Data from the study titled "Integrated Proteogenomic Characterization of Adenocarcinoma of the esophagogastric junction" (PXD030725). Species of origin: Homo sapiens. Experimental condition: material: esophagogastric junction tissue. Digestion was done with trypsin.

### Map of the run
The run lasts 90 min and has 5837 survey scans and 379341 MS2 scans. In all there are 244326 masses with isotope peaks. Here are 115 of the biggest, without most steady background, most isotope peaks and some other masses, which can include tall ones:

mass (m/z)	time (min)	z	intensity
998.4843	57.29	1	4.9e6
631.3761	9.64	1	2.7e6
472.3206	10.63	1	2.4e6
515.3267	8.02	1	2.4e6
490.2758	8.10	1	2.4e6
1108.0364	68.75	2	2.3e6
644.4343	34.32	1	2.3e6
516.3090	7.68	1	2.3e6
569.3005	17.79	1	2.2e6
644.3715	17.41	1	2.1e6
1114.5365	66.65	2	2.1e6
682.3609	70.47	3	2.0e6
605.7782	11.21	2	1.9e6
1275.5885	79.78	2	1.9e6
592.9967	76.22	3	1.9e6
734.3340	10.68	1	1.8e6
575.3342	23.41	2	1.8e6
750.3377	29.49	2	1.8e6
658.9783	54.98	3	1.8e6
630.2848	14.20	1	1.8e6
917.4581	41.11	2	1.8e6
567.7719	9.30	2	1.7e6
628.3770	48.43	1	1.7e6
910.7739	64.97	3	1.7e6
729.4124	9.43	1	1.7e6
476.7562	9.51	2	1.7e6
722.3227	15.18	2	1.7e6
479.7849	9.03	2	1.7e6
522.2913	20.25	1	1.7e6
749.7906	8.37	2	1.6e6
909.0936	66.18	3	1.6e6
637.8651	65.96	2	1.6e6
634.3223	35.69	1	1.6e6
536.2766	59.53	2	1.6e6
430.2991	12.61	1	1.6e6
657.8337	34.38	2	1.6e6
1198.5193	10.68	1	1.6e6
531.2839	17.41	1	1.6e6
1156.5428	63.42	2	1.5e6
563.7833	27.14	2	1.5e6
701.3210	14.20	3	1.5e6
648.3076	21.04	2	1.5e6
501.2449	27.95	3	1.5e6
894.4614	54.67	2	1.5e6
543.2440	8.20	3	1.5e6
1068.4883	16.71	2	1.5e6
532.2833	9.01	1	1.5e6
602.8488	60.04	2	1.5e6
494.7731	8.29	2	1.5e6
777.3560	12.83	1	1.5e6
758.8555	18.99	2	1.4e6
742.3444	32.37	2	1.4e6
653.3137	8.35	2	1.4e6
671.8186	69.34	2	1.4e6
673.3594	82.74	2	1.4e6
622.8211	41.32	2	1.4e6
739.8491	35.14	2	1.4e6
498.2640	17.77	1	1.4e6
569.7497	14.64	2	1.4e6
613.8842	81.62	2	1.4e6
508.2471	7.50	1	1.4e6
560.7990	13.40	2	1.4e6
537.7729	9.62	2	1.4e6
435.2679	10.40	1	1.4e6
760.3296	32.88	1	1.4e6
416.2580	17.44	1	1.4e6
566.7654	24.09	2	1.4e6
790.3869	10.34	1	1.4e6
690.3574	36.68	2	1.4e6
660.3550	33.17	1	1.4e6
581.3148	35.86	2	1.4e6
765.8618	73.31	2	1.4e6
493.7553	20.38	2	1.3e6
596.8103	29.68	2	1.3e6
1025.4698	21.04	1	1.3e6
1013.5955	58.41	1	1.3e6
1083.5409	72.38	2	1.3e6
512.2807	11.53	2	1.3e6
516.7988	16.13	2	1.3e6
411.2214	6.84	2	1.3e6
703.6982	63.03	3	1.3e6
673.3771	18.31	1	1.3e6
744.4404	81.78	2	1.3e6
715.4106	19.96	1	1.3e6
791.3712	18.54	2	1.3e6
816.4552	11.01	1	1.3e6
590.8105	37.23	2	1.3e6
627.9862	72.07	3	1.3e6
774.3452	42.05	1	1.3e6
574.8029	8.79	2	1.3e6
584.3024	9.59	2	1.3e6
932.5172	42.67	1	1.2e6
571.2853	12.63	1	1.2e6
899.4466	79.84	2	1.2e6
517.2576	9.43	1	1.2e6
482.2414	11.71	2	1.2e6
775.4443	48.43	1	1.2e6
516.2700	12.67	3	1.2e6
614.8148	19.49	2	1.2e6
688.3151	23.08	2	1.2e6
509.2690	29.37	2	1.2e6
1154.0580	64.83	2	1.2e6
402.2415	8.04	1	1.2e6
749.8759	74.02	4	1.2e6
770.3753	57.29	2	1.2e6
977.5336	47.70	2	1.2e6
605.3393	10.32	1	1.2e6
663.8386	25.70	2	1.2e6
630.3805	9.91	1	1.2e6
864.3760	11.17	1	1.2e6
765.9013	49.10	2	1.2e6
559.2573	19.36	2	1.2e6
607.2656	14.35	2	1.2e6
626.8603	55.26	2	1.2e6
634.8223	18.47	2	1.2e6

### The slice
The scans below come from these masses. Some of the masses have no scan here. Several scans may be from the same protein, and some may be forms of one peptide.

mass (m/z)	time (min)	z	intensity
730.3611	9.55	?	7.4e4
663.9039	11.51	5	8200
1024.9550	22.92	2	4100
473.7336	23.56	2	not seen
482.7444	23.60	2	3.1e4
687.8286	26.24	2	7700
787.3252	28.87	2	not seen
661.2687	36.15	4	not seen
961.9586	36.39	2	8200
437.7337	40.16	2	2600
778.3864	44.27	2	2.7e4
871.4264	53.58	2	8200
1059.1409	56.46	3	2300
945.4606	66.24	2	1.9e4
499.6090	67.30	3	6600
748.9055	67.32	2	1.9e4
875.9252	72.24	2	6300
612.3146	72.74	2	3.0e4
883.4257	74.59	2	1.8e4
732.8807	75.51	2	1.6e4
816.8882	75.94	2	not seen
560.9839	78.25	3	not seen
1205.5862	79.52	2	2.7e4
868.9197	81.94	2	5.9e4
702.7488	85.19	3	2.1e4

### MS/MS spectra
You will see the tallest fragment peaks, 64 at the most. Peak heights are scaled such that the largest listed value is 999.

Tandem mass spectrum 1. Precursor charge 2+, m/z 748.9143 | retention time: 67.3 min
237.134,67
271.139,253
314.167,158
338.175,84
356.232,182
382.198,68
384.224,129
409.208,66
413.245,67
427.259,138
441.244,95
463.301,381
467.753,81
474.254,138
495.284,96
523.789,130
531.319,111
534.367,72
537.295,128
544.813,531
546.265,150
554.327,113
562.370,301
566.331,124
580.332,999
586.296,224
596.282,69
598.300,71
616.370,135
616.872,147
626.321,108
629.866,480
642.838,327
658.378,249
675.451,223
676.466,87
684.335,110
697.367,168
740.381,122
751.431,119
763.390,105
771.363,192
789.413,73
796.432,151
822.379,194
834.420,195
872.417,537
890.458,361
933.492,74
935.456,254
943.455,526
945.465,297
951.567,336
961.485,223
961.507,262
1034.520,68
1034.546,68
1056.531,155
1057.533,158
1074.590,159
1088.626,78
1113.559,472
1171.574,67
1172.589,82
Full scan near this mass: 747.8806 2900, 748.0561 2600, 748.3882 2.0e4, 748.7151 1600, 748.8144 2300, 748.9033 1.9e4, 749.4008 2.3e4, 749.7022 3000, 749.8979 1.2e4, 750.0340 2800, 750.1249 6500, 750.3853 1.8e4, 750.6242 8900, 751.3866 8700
Peak labels: 237.13 HV internal, 338.18 y3+, 409.21 y4+, 463.30 b4+, 544.81 b9++, 546.27 y5+, 562.37 b5+, 580.33 b10++, 586.30 y10++, 629.87 b11++, 642.84 y11++, 658.38 b12++, 675.45 b6+, 822.38 y7+, 935.46 y8+, 951.57 b8+, 1034.52 y9+, 1088.63 b9+, 1171.57 y10+
Suggested sequence: VLLHVLFEHAVGY 99%

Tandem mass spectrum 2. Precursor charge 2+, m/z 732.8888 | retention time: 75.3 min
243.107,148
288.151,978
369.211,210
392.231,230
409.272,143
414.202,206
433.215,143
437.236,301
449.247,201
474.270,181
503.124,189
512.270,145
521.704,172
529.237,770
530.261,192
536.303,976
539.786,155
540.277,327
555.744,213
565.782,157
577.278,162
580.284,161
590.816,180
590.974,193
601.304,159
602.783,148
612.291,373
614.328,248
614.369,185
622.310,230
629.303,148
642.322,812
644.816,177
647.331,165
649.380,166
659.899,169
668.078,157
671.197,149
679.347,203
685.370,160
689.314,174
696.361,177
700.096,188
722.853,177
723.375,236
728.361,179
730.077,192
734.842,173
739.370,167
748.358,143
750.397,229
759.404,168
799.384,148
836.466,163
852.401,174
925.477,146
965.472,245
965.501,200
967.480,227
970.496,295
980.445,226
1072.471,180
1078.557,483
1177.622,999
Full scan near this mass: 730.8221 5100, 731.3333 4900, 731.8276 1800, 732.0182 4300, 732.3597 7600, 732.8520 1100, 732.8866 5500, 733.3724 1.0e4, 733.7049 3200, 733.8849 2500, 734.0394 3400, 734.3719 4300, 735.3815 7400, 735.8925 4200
Peak labels: 288.15 y3+, 369.21 y4-H2O+, 437.24 LPPE internal, 529.24 b4+, 536.30 PPEIV internal, 539.79 b9++, 614.33 a5+, 642.32 b5+, 739.37 b6+, 965.47 b8+, 1078.56 b9+, 1177.62 b10+
Suggested sequence: DYLHLPPEIVPAT 99%

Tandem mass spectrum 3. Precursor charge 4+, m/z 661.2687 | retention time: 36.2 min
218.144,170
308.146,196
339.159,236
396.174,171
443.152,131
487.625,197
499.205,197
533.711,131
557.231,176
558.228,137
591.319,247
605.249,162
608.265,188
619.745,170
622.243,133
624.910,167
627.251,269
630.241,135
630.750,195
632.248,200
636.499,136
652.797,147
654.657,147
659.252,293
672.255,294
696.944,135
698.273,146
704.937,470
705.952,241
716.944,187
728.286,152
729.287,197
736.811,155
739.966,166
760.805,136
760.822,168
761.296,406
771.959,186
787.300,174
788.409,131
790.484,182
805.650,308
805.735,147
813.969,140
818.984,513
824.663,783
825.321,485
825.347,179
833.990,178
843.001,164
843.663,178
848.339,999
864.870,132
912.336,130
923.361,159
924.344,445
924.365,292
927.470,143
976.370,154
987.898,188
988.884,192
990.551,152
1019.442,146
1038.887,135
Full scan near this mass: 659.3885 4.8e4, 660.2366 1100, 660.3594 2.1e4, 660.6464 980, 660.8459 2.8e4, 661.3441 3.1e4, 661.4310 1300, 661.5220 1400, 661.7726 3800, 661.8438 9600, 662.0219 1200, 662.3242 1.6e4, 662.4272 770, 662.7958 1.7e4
Peak labels: 557.23 y4+, 630.24 y10++, 672.26 y5+, 728.29 y18+++, 760.81 y12++, 771.96 y19+++, 787.30 y6+, 805.65 y20+++, 824.66 y21+++, 848.34 y22+++, 923.36 y15++, 924.34 y7+, 987.90 y16++
Suggested sequence: VAGTMAHEMGHNFGMFHDDYSC(cam)K 99%

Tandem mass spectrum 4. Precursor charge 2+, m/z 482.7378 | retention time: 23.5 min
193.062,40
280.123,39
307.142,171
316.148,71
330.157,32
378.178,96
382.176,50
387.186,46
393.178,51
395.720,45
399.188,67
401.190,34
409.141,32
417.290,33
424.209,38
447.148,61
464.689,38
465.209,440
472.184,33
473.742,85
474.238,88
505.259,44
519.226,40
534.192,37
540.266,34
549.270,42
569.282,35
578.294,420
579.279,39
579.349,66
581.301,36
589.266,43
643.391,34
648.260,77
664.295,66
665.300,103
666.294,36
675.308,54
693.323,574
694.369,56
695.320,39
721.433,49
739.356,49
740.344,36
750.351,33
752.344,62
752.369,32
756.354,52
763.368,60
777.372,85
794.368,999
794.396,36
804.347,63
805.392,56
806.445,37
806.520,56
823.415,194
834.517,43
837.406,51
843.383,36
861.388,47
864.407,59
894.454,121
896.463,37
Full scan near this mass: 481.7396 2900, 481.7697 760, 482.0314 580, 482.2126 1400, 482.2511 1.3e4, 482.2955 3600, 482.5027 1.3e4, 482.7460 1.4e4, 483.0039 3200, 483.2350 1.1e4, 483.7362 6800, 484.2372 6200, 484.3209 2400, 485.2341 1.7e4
Peak labels: 307.14 y2+, 316.15 DLS internal, 378.18 y3+, 387.19 b4+, 465.21 y4+, 578.29 y5+, 675.31 y6-H2O+, 693.32 y6+, 794.37 y7+
Suggested sequence: GLTDLSAC(cam)K 99%

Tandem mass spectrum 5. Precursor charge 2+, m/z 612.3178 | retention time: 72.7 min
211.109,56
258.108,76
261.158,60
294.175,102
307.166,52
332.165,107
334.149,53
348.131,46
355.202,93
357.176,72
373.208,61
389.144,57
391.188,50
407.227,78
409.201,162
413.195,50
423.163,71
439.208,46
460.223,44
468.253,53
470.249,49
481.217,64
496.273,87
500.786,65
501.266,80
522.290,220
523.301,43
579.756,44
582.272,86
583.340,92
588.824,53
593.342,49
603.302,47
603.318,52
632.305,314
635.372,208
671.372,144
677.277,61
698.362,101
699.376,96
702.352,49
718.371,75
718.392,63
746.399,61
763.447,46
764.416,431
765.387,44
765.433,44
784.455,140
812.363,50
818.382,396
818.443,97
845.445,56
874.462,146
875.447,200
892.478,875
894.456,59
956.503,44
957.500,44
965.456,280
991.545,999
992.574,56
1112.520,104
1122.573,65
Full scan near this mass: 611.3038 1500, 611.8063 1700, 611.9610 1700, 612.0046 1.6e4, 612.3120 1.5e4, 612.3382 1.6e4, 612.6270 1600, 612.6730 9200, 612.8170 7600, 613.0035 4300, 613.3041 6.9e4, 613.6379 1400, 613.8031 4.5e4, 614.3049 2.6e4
Peak labels: 258.11 QE internal, 332.17 b3+, 357.18 VQE internal, 409.20 y3+, 460.22 b4+, 496.27 y8++, 522.29 y4+, 603.32 precursor-H2O++, 635.37 y5+, 702.35 b6+, 746.40 y6-H2O+, 764.42 y6+, 874.46 y7-H2O+, 875.45 y7-NH3+, 892.48 y7+, 991.55 y8+, 1122.57 y9+
Suggested sequence: TMVQELLDFK 99%
Apparently also in the isolation window: LFFWMQEPK (2+, m/z 613.30): 261.16 b2+, 373.21 y3+, 501.27 y4+, 632.31 y5+, 818.38 y6+, 965.46 y7+, 1112.52 y8+

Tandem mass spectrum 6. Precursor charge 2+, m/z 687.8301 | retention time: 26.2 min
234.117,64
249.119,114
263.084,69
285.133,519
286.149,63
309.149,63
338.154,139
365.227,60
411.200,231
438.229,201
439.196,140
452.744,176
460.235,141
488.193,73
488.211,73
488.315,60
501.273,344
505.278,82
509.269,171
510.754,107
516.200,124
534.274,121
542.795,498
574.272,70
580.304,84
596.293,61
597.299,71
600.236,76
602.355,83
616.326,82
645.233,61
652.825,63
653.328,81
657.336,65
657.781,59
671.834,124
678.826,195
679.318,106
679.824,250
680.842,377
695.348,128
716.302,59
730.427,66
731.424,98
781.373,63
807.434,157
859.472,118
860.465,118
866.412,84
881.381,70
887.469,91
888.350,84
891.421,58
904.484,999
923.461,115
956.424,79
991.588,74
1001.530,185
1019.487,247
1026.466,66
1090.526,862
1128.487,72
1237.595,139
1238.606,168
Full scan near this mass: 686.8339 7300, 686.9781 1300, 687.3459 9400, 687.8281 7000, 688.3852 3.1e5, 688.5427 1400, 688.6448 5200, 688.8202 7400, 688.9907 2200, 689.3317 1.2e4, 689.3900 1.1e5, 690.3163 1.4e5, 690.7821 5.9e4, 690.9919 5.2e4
Peak labels: 285.13 b2+, 338.15 b3-H2O+, 488.32 y4+, 516.20 b4+, 602.36 y5+, 645.23 b5+, 678.83 precursor-H2O++, 679.32 precursor-NH3++, 730.43 y6+, 1019.49 y8+, 1090.53 y9+, 1237.60 y10+, 1238.61 y10+ iso1
Suggested sequence: HFAC(cam)EQNLLSR 99%

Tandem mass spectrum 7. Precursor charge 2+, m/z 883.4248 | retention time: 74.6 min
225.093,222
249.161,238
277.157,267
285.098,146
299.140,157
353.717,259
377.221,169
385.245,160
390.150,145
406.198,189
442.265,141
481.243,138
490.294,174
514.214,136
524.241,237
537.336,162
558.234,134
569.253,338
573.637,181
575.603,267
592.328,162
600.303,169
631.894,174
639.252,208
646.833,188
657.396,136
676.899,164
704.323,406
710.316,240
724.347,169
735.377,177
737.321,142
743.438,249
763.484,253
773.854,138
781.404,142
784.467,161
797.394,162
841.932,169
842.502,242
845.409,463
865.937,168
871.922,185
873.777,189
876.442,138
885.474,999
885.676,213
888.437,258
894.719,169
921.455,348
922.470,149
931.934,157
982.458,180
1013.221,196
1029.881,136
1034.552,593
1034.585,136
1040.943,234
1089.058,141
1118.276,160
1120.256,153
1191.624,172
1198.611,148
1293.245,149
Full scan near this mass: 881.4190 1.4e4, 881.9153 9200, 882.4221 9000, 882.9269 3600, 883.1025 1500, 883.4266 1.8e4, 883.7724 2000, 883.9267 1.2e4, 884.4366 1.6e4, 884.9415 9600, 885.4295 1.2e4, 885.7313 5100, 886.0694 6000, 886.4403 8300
Peak labels: 249.16 a2+, 277.16 b2+, 406.20 b3+, 569.25 b4+, 845.41 b6+, 921.46 y8+, 1034.55 y9+
Suggested sequence: YIEYYLVLDNGEFK 90%

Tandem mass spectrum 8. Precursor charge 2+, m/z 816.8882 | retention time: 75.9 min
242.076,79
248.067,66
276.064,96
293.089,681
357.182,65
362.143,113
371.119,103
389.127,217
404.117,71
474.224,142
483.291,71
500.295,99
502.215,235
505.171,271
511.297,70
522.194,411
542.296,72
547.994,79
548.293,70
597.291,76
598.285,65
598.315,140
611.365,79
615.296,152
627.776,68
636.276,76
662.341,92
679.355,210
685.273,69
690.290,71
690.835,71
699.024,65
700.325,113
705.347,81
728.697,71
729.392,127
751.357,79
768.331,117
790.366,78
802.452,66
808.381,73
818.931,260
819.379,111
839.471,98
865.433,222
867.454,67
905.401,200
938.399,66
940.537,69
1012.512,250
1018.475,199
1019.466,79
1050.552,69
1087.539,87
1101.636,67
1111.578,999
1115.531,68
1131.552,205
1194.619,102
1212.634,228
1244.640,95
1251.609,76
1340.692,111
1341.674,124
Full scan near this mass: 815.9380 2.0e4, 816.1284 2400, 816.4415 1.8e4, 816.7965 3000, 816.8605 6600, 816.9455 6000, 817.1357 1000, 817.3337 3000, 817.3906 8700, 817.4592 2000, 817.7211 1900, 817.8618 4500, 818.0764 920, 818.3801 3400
Peak labels: 242.08 b3-H2O+, 276.06 y2-NH3+, 293.09 y2+, 371.12 b4-H2O+, 389.13 b4+, 404.12 y3-NH3+, 502.22 b5+, 505.17 y4-NH3+, 511.30 ILHF internal, 522.19 y4+, 597.29 b6-H2O+, 615.30 b6+, 662.34 b12-NH3++, 768.33 y6+, 808.38 precursor-NH3++, 865.43 b8+, 905.40 y7+, 1012.51 b9+, 1018.48 y8+, 1111.58 b10+, 1131.55 y9+, 1194.62 b11-H2O+, 1212.63 b11+, 1244.64 y10+, 1340.69 b12+
Suggested sequence: DGSELILHFVTQC(cam)N 99%

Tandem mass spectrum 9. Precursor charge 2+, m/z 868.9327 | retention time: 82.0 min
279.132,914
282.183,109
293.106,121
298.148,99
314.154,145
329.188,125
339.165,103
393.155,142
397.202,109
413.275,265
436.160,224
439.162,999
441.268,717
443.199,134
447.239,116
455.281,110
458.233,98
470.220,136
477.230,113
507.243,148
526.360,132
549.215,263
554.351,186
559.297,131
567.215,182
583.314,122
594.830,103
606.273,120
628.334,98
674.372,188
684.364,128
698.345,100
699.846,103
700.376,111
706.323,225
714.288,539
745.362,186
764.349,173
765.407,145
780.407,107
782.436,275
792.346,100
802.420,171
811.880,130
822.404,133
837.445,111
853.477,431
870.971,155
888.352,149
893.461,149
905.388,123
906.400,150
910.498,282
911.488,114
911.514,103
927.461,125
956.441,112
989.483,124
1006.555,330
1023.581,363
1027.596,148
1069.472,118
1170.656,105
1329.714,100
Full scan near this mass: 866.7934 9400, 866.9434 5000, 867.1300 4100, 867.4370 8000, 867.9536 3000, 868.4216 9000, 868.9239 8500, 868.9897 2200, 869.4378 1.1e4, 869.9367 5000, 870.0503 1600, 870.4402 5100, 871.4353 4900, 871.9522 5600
Peak labels: 279.13 y2+, 413.28 a4+, 436.16 FQC(cam) internal, 439.16 y3+, 441.27 b4+, 526.36 a5+, 554.35 b5+, 567.22 y4+, 714.29 y5+, 765.41 b7-NH3+, 782.44 b7+, 853.48 b8+, 893.46 b9-NH3+, 910.50 b9+, 1006.56 b10-NH3+, 1023.58 b10+, 1069.47 y9+, 1170.66 b11+
Suggested sequence: LDVLINNAGIFQC(cam)PY 99%

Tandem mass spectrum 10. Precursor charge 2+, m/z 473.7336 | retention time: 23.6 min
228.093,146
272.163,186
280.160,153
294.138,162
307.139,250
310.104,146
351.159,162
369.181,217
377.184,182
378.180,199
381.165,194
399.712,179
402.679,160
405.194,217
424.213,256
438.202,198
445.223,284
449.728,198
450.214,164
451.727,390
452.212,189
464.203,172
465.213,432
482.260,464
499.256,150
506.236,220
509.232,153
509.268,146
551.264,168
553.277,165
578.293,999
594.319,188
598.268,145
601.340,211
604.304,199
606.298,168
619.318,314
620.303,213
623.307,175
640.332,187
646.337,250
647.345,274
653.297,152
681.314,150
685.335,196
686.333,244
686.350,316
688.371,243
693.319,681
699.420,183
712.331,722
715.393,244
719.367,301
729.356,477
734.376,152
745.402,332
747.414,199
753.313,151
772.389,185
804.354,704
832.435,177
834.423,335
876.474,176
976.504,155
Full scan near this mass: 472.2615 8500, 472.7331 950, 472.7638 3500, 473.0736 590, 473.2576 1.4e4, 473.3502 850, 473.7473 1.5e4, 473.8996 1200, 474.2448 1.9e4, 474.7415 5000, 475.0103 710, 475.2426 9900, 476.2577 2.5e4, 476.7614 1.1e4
Relative to scan 4, the neutral mass is about 18.01 Da lighter. Recurring here: that scan's y2+, y3+, y4+, y5+ and y6+. Shifted by that mass: scan 4's b4+ to 369.18.
Peak labels: 307.14 y2+, 369.18 b4+, 378.18 y3+, 445.22 y8++, 465.21 y4+, 482.26 b5+, 578.29 y5+, 640.33 b7+, 693.32 y6+
Suggested sequence: GLT(-h2o)DLSAC(cam)K 85%

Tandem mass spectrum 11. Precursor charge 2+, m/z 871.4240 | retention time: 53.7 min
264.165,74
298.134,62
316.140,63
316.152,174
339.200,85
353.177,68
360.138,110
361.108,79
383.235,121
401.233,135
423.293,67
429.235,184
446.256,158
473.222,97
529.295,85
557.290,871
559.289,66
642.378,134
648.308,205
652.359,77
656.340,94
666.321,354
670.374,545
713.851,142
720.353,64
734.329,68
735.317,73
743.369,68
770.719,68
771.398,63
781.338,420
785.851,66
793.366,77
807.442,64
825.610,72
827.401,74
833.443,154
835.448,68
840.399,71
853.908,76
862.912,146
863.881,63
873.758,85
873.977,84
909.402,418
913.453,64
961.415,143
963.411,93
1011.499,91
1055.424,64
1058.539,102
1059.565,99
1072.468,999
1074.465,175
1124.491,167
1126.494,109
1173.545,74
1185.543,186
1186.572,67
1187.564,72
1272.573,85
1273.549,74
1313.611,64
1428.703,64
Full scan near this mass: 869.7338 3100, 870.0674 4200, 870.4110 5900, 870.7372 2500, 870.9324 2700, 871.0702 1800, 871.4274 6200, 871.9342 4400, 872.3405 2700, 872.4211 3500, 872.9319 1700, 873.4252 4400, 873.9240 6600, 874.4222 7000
Peak labels: 298.13 b3-H2O+, 316.15 b3+, 429.24 b4+, 529.30 a5+, 557.29 b5+, 642.38 a6+, 648.31 y5-H2O+, 652.36 b6-H2O+, 666.32 y5+, 670.37 b6+, 713.85 y11++, 781.34 y6+, 833.44 b7+, 862.91 precursor-NH3++, 909.40 y7+, 1055.42 y8-NH3+, 1072.47 y8+, 1185.54 y9+, 1313.61 y10+
Suggested sequence: LSDLQIYQDSFEQR 99%

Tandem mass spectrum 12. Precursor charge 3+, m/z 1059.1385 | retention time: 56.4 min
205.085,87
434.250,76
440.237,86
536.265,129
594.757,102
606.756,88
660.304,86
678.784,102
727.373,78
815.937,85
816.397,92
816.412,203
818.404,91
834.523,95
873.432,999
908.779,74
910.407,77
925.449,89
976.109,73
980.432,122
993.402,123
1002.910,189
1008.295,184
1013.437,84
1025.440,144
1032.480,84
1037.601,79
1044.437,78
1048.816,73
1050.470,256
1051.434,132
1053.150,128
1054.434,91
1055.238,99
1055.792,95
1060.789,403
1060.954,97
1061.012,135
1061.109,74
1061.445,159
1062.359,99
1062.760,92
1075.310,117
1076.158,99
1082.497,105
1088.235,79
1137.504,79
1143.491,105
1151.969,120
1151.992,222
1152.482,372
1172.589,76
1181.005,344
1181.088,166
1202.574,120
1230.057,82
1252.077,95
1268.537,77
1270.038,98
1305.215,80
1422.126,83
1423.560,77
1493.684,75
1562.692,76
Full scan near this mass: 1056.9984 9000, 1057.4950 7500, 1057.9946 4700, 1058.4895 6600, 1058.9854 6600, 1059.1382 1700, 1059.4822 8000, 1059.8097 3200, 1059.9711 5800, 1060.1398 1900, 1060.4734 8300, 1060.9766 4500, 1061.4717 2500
Peak labels: 678.78 b12++, 816.41 y8+, 873.43 y9+, 910.41 y16++, 993.40 b17-H2O++, 1053.15 precursor-H2O+++, 1143.49 b19-NH3++, 1151.99 b19++, 1172.59 y11+, 1252.08 y22-NH3++, 1422.13 b25++, 1562.69 y14+
Suggested sequence: GHC(cam)LMGTC(cam)PTLQEQC(cam)TELWGPGTEVADK 60%

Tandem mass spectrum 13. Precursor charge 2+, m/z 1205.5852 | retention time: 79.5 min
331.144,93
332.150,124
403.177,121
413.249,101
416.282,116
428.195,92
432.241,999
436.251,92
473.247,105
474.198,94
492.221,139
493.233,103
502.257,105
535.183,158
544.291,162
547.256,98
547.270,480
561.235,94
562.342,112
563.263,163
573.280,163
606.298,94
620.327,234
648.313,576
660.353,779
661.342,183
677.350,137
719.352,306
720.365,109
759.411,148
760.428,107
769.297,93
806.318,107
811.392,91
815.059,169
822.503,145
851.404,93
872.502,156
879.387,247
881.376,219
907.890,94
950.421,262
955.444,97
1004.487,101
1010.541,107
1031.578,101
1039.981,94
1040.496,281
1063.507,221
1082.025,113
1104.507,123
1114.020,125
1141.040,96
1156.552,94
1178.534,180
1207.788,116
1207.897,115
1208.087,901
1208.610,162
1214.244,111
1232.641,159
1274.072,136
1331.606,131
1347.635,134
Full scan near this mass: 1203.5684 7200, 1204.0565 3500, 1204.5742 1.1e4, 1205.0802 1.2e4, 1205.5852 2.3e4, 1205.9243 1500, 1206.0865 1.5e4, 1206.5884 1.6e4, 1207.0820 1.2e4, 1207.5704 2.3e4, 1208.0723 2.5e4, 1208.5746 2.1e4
Peak labels: 331.14 VAC(cam) internal, 432.24 y4+, 492.22 b4+, 547.27 y5+, 648.31 b6+, 660.35 y6+, 719.35 b7+, 759.41 y7+, 872.50 y8+, 879.39 b8+, 950.42 b9+, 1039.98 y20++, 1063.51 b10+, 1104.51 y21-H2O++, 1178.53 b11+, 1232.64 y12+
Suggested sequence: ALFC(cam)GVAC(cam)ALDSDGTLVLDPTSK 99%

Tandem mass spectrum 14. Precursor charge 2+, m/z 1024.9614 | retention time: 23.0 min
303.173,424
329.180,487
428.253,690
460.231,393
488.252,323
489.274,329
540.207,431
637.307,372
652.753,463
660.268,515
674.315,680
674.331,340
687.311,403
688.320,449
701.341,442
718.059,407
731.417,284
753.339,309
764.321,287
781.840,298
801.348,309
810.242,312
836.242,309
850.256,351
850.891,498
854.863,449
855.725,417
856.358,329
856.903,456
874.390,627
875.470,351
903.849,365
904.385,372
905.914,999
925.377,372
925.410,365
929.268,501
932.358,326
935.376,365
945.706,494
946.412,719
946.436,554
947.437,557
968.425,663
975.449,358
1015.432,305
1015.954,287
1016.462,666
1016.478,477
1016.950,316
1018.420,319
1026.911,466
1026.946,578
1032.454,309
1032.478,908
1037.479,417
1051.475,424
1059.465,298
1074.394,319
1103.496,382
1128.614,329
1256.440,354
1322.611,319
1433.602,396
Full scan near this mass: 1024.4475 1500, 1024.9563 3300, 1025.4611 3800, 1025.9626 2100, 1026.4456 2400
Peak labels: 303.17 y2+, 428.25 b4+, 488.25 y4+, 674.32 y6+, 701.34 b7+, 854.86 y17++, 874.39 y8+, 904.39 y18++, 946.44 b9+, 947.44 b9+ iso1, 968.43 y19++, 975.45 y9+, 1015.43 y10-NH3+, 1015.95 precursor-H2O++, 1016.46 precursor-NH3++, 1032.48 y10+, 1103.50 y11+
Suggested sequence: IQVSSGENMAGTAEGEGQQR 99%

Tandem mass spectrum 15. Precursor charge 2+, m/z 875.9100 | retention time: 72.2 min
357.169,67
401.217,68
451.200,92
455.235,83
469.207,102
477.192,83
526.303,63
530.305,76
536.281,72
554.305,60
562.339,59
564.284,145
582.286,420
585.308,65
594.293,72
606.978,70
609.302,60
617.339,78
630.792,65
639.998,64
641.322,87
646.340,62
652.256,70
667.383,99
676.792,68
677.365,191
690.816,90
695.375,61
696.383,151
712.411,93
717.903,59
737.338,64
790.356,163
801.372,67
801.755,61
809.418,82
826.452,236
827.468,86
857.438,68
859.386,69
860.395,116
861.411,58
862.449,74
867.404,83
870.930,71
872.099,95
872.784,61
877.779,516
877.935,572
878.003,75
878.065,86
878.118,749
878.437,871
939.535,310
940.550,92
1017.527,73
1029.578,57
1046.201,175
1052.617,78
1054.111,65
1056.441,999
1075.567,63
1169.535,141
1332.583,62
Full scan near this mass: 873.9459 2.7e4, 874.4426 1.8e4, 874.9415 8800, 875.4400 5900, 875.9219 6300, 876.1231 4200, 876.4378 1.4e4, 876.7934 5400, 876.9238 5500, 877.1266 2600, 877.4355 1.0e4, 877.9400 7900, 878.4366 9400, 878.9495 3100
Peak labels: 401.22 b4-H2O+, 564.28 b5-H2O+, 582.29 b5+, 667.38 a6+, 677.37 b6-H2O+, 695.38 b6+, 867.40 precursor-NH3++, 1056.44 y9+, 1169.54 y10+, 1332.58 y11+
Suggested sequence: ALSFYIPTDFSSC(cam)SR 60%

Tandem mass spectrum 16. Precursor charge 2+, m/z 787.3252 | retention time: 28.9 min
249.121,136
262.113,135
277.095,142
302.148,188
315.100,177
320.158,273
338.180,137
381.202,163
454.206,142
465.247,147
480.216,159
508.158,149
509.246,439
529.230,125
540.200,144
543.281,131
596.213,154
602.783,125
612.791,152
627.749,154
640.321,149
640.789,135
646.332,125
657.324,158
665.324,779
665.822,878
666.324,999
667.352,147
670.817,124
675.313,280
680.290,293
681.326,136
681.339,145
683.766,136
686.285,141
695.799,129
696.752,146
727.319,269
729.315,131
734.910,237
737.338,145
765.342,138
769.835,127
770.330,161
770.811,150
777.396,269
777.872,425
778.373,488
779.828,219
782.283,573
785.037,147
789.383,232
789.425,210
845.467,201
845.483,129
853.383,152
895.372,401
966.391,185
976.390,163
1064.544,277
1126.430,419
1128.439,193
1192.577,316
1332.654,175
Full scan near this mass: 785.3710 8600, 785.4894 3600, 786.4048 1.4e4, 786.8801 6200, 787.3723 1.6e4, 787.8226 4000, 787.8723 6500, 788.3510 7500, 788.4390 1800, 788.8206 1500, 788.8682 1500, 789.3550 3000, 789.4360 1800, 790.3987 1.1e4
Peak labels: 302.15 b3-H2O+, 320.16 b3+, 596.21 y4+, 627.75 y10++, 782.28 y6+, 895.37 y7+, 966.39 y8+, 1126.43 y9+
Suggested sequence: ATFQC(cam)ALGEC(cam)C(cam)EK 99%
Apparently also in the isolation window: NKHESMISELEVR (2+, m/z 786.39): 509.25 b4+, 727.32 b6+, 845.47 y7+, 1192.58 y10+

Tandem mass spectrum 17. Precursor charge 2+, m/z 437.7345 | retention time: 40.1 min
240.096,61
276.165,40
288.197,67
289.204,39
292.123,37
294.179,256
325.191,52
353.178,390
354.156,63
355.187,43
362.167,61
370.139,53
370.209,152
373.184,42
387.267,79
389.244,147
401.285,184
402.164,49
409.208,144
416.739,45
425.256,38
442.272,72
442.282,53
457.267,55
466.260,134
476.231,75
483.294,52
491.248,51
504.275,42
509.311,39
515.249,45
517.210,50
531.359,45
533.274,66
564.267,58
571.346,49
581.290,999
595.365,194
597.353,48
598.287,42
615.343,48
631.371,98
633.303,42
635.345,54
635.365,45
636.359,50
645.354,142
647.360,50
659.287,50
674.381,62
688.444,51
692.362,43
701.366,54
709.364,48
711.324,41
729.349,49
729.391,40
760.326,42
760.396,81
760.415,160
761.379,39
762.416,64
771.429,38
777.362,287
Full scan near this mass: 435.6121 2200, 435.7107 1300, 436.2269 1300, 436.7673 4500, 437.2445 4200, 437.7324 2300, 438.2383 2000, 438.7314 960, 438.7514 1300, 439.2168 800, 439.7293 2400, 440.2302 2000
Peak labels: 240.10 b2+, 294.18 y2+, 325.19 a3+, 353.18 b3+, 409.21 y3+, 466.26 b4+, 504.28 y4-H2O+, 564.27 b5-NH3+, 581.29 b5+, 635.37 y5+, 711.32 b6-NH3+, 729.39 y6-NH3+
Suggested sequence: QE(-h2o)LIDFK 35% or QELID(-h2o)FK 15% or QE(-h2o)LLDFK 15%

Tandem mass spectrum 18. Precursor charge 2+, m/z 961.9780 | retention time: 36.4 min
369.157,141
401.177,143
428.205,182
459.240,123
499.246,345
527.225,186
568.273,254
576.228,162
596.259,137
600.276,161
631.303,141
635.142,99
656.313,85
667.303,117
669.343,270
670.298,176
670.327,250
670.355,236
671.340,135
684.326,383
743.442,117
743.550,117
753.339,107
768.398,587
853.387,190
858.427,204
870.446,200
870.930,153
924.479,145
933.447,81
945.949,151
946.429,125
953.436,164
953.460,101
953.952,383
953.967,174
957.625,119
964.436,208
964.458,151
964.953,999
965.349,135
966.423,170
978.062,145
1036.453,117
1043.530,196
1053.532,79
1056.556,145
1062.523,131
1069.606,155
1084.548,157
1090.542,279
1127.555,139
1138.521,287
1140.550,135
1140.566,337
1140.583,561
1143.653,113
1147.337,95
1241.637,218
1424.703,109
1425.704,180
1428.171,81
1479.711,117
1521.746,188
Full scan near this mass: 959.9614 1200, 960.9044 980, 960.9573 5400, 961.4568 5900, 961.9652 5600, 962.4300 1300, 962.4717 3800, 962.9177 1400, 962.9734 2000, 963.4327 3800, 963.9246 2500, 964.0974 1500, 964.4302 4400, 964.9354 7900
Peak labels: 499.25 b5+, 596.26 b6-NH3+, 667.30 b7-NH3+, 669.34 y5+, 684.33 b7+, 768.40 y6+, 870.45 b9+, 924.48 y8+, 953.46 precursor-NH3++, 953.97 precursor-NH3++ iso1, 1053.53 y9+, 1138.52 b12-NH3+, 1140.57 y10+, 1424.70 y13+, 1425.70 y13+ iso1
Suggested sequence: ALENANAVSEGVVHEDLR 85%

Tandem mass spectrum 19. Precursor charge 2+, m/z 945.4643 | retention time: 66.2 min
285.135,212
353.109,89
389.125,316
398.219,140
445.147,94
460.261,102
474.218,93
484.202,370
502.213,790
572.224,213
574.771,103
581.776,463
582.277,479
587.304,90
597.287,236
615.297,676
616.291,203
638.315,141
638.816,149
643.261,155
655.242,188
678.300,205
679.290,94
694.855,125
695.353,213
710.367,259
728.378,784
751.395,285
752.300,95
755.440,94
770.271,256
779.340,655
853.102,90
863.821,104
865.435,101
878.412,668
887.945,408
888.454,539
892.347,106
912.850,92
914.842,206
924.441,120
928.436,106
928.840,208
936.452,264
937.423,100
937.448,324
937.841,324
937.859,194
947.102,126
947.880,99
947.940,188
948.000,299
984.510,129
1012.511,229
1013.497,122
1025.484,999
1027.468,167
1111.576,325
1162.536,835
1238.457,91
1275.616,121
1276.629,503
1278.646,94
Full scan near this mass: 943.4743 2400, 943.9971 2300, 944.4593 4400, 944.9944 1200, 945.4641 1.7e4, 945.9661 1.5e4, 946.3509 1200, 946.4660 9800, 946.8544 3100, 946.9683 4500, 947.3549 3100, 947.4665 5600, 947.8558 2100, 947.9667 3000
Relative to scan 8, the neutral mass is about 257.15 Da heavier. The peaks in common include scan 8's b4+, b5+, b6+, b8+, b9+ and b10+. Moved by the same mass: scan 8's y4+ to 779.34 (y6+ here), y6+ to 1025.48 (y8+ here), y7+ to 1162.54 (y9+ here), y8+ to 1275.62 (y10+ here).
Peak labels: 285.14 HF internal, 389.13 b4+, 398.22 LHF internal, 474.22 a5+, 484.20 b5-H2O+, 502.21 b5+, 581.78 y9++, 582.28 y9++ iso1, 587.30 a6+, 597.29 b6-H2O+, 615.30 b6+, 638.32 y10++, 638.82 y10++ iso1, 678.30 y5+, 694.86 y11++, 710.37 b7-H2O+, 728.38 b7+, 751.40 y12++, 779.34 y6+, 865.44 b8+, 878.41 y7+, 887.95 y15++, 888.45 y15++ iso1, 936.45 precursor-H2O++, 984.51 a9+, 1012.51 b9+, 1025.48 y8+, 1111.58 b10+, 1162.54 y9+, 1275.62 y10+
Suggested sequence: DGSELILHFVTQC(cam)NTR 99%

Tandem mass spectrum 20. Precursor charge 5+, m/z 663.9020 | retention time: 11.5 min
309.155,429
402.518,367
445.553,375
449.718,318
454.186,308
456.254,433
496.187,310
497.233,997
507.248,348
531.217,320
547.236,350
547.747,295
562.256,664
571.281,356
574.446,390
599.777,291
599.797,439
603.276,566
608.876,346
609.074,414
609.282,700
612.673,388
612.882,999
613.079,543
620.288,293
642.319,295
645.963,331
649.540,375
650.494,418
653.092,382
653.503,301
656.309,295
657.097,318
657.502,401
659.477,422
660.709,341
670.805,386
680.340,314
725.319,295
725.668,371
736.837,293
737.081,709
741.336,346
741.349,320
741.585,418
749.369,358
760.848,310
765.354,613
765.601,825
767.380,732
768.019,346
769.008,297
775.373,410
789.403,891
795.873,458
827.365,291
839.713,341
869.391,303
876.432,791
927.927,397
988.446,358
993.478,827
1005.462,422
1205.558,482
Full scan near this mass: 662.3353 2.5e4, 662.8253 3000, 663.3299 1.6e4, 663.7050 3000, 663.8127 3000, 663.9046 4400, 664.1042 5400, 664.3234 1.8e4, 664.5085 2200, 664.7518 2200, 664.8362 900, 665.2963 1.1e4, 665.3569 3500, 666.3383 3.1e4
Peak labels: 402.52 y11+++, 456.25 y4+, 497.23 y9++, 603.28 y11++, 612.67 y28^5, 680.34 y6+, 749.37 y7-H2O+, 767.38 y7+, 795.87 y15++, 869.39 b8-H2O+, 993.48 y9+, 1205.56 y11+
Suggested sequence: QQPPN(deam)SFSQQHSETQGAEKPDPESSHSPPR 15% or QQPPNSFSQQHSETQGAEKPDPESSHSPPR as its M+1 isotope 15% or Q(deam)QPPNSFSQQHSETQGAEKPDPESSHSPPR 10%

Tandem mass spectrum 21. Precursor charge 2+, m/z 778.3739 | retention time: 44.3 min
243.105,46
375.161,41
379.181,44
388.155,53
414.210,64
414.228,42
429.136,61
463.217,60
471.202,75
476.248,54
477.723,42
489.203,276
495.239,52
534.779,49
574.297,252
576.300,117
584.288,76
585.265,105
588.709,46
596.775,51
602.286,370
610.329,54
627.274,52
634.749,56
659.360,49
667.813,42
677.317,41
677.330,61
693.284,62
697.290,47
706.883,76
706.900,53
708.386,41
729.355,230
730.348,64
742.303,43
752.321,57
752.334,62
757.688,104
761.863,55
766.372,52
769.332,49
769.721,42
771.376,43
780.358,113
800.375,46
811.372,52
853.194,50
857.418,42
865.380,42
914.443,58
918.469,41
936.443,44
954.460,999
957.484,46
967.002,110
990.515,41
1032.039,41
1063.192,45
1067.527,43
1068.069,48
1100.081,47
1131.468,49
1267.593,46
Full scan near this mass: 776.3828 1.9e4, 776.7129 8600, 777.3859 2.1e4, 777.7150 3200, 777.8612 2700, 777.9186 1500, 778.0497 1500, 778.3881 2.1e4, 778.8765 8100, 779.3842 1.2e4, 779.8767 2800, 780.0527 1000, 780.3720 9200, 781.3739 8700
Peak labels: 375.16 b3+, 388.16 SWN internal, 414.21 WNI internal, 471.20 b4-H2O+, 477.72 y9++, 489.20 b4+, 584.29 b5-H2O+, 585.27 b5-NH3+, 602.29 b5+, 729.36 y7+, 857.42 y8+, 936.44 y9-H2O+, 954.46 y9+, 1067.53 y10+
Suggested sequence: TSWNIPQPGEGDVR 90%

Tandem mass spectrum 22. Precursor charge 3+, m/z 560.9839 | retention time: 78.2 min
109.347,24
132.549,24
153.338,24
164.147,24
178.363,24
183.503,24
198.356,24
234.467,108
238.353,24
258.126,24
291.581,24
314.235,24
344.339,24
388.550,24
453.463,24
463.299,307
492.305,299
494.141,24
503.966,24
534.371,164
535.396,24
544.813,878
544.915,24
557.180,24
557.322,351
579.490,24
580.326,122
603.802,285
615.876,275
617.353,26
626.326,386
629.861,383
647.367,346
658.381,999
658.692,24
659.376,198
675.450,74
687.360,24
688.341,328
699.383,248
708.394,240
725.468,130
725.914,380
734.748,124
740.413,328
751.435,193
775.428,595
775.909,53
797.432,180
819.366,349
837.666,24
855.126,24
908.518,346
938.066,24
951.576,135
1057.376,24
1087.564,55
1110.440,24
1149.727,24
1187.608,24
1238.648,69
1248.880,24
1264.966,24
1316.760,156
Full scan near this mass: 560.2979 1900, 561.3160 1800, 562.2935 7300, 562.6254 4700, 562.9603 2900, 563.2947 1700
Compared with scan 1, the neutral mass is about 184.12 Da heavier. Shared peaks include that scan's b4+, b6+, b8+, b9++, b10++, b11++ and b12++.
Peak labels: 463.30 b4+, 544.81 b9++, 580.33 b10++, 629.86 b11++, 658.38 b12++, 675.45 b6+, 775.43 b14++, 951.58 b8+
Suggested sequence: VLLHVLFEHAVGYAL 98%

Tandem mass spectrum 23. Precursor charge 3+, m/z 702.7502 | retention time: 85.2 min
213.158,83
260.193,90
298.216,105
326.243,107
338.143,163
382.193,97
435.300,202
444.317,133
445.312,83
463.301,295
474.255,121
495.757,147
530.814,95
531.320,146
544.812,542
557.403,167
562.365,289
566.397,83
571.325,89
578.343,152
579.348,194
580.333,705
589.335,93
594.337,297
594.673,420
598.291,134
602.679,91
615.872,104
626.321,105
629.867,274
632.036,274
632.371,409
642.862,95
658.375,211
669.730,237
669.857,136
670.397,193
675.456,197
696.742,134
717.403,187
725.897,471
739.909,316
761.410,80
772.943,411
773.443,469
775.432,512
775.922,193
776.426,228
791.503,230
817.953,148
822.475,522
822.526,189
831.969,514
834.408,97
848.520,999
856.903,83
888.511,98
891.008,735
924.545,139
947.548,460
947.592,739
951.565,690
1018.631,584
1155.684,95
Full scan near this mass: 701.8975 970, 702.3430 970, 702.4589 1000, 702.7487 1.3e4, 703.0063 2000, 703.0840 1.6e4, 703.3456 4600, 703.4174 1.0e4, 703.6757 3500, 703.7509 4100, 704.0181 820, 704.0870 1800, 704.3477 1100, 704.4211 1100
Compared with scan 22, the neutral mass is about 425.30 Da heavier. Recurring here: that scan's b4+, b6+, b8+, b9++, b10++, b11++, b12++ and b14++.
Peak labels: 213.16 b2+, 260.19 y2+, 326.24 b3+, 338.14 EHA internal, 444.32 y4+, 463.30 b4+, 544.81 b9++, 557.40 y5+, 562.37 b5+, 571.33 b10-H2O++, 578.34 y11++, 580.33 b10++, 594.34 y16+++, 594.67 y16+++ iso1, 629.87 b11++, 632.04 y17+++, 632.37 y17+++ iso1, 642.86 y12++, 658.38 b12++, 669.73 y18+++, 675.46 b6+, 696.74 precursor-H2O+++, 739.91 b13++, 772.94 y14++, 773.44 y14++ iso1, 775.43 b14++, 791.50 y7+, 822.48 y15++, 822.53 b7+, 831.97 b15++, 848.52 y8+, 888.51 b16++, 891.01 y16++, 947.55 y17++, 947.59 y9+, 951.57 b8+, 1018.63 y10+, 1155.68 y11+
Suggested sequence: VLLHVLFEHAVGYALLALK 99%

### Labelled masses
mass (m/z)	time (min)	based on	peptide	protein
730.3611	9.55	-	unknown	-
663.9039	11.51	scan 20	QQPPN(deam)SFSQQHSETQGAEKPDPESSHSPPR (only a guess)	COQ9, if the peptide is right
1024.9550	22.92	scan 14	IQVSSGENMAGTAEGEGQQR	CARD6
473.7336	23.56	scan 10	GLT(-h2o)DLSAC(cam)K	NOP56
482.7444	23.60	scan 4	GLTDLSAC(cam)K	NOP56
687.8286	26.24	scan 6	HFAC(cam)EQNLLSR	EXOSC5
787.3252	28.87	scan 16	ATFQC(cam)ALGEC(cam)C(cam)EK	ADAM28
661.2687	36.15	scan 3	VAGTMAHEMGHNFGMFHDDYSC(cam)K	ADAM28
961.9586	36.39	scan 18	ALENANAVSEGVVHEDLR	NOP56
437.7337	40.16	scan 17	QE(-h2o)LIDFK (only a guess)	CUL4B (or a close relative), if the peptide is right
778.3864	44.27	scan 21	TSWNIPQPGEGDVR	MTHFS
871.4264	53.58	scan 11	LSDLQIYQDSFEQR	CUL4B
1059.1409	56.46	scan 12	GHC(cam)LMGTC(cam)PTLQEQC(cam)TELWGPGTEVADK (uncertain)	ADAM28, if the peptide is right
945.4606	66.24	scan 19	DGSELILHFVTQC(cam)NTR	COQ9
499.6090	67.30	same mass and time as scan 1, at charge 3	VLLHVLFEHAVGY	NOP56
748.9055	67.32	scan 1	VLLHVLFEHAVGY	NOP56
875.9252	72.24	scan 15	ALSFYIPTDFSSC(cam)SR (uncertain)	ADAM28, if the peptide is right
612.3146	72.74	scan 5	TMVQELLDFK	CUL4B
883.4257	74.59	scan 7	YIEYYLVLDNGEFK	ADAM28
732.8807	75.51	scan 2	DYLHLPPEIVPAT	RPS10 (or a close relative)
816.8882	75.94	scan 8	DGSELILHFVTQC(cam)N	COQ9
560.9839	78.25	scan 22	VLLHVLFEHAVGYAL	NOP56
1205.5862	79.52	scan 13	ALFC(cam)GVAC(cam)ALDSDGTLVLDPTSK	EXOSC5
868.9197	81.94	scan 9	LDVLINNAGIFQC(cam)PY	RDH14
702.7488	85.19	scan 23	VLLHVLFEHAVGYALLALK	NOP56

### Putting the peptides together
- Scans 1, 4, 10, 18, 22 and 23: 5 peptides of Nucleolar protein 56 (NOP56, O00567). These scans cover residues 2-20, 60-77 and 135-143 of its 594 residues.
- Scans 3, 7 and 16: 3 peptides of Disintegrin and metalloproteinase domain-containing protein 28 (ADAM28, Q9UKQ2). These scans cover residues 205-218, 333-355 and 443-455 of its 775 residues. Scans 12 and 15 may belong here too.
- Scans 5 and 11: 2 peptides of Cullin-4B (CUL4B, Q13620). These scans cover residues 375-388 and 514-523 of its 913 residues. Scan 17 may belong here too.
- Scans 6 and 13: 2 peptides of Exosome complex component RRP46 (EXOSC5, Q9NQT4). These scans cover residues 30-40 and 150-172 of its 235 residues.
- Scans 8 and 19: 2 peptides of Ubiquinone biosynthesis protein COQ9, mitochondrial (COQ9, O75208). These scans cover residues 141-156 of its 318 residues. Scan 20 may belong here too.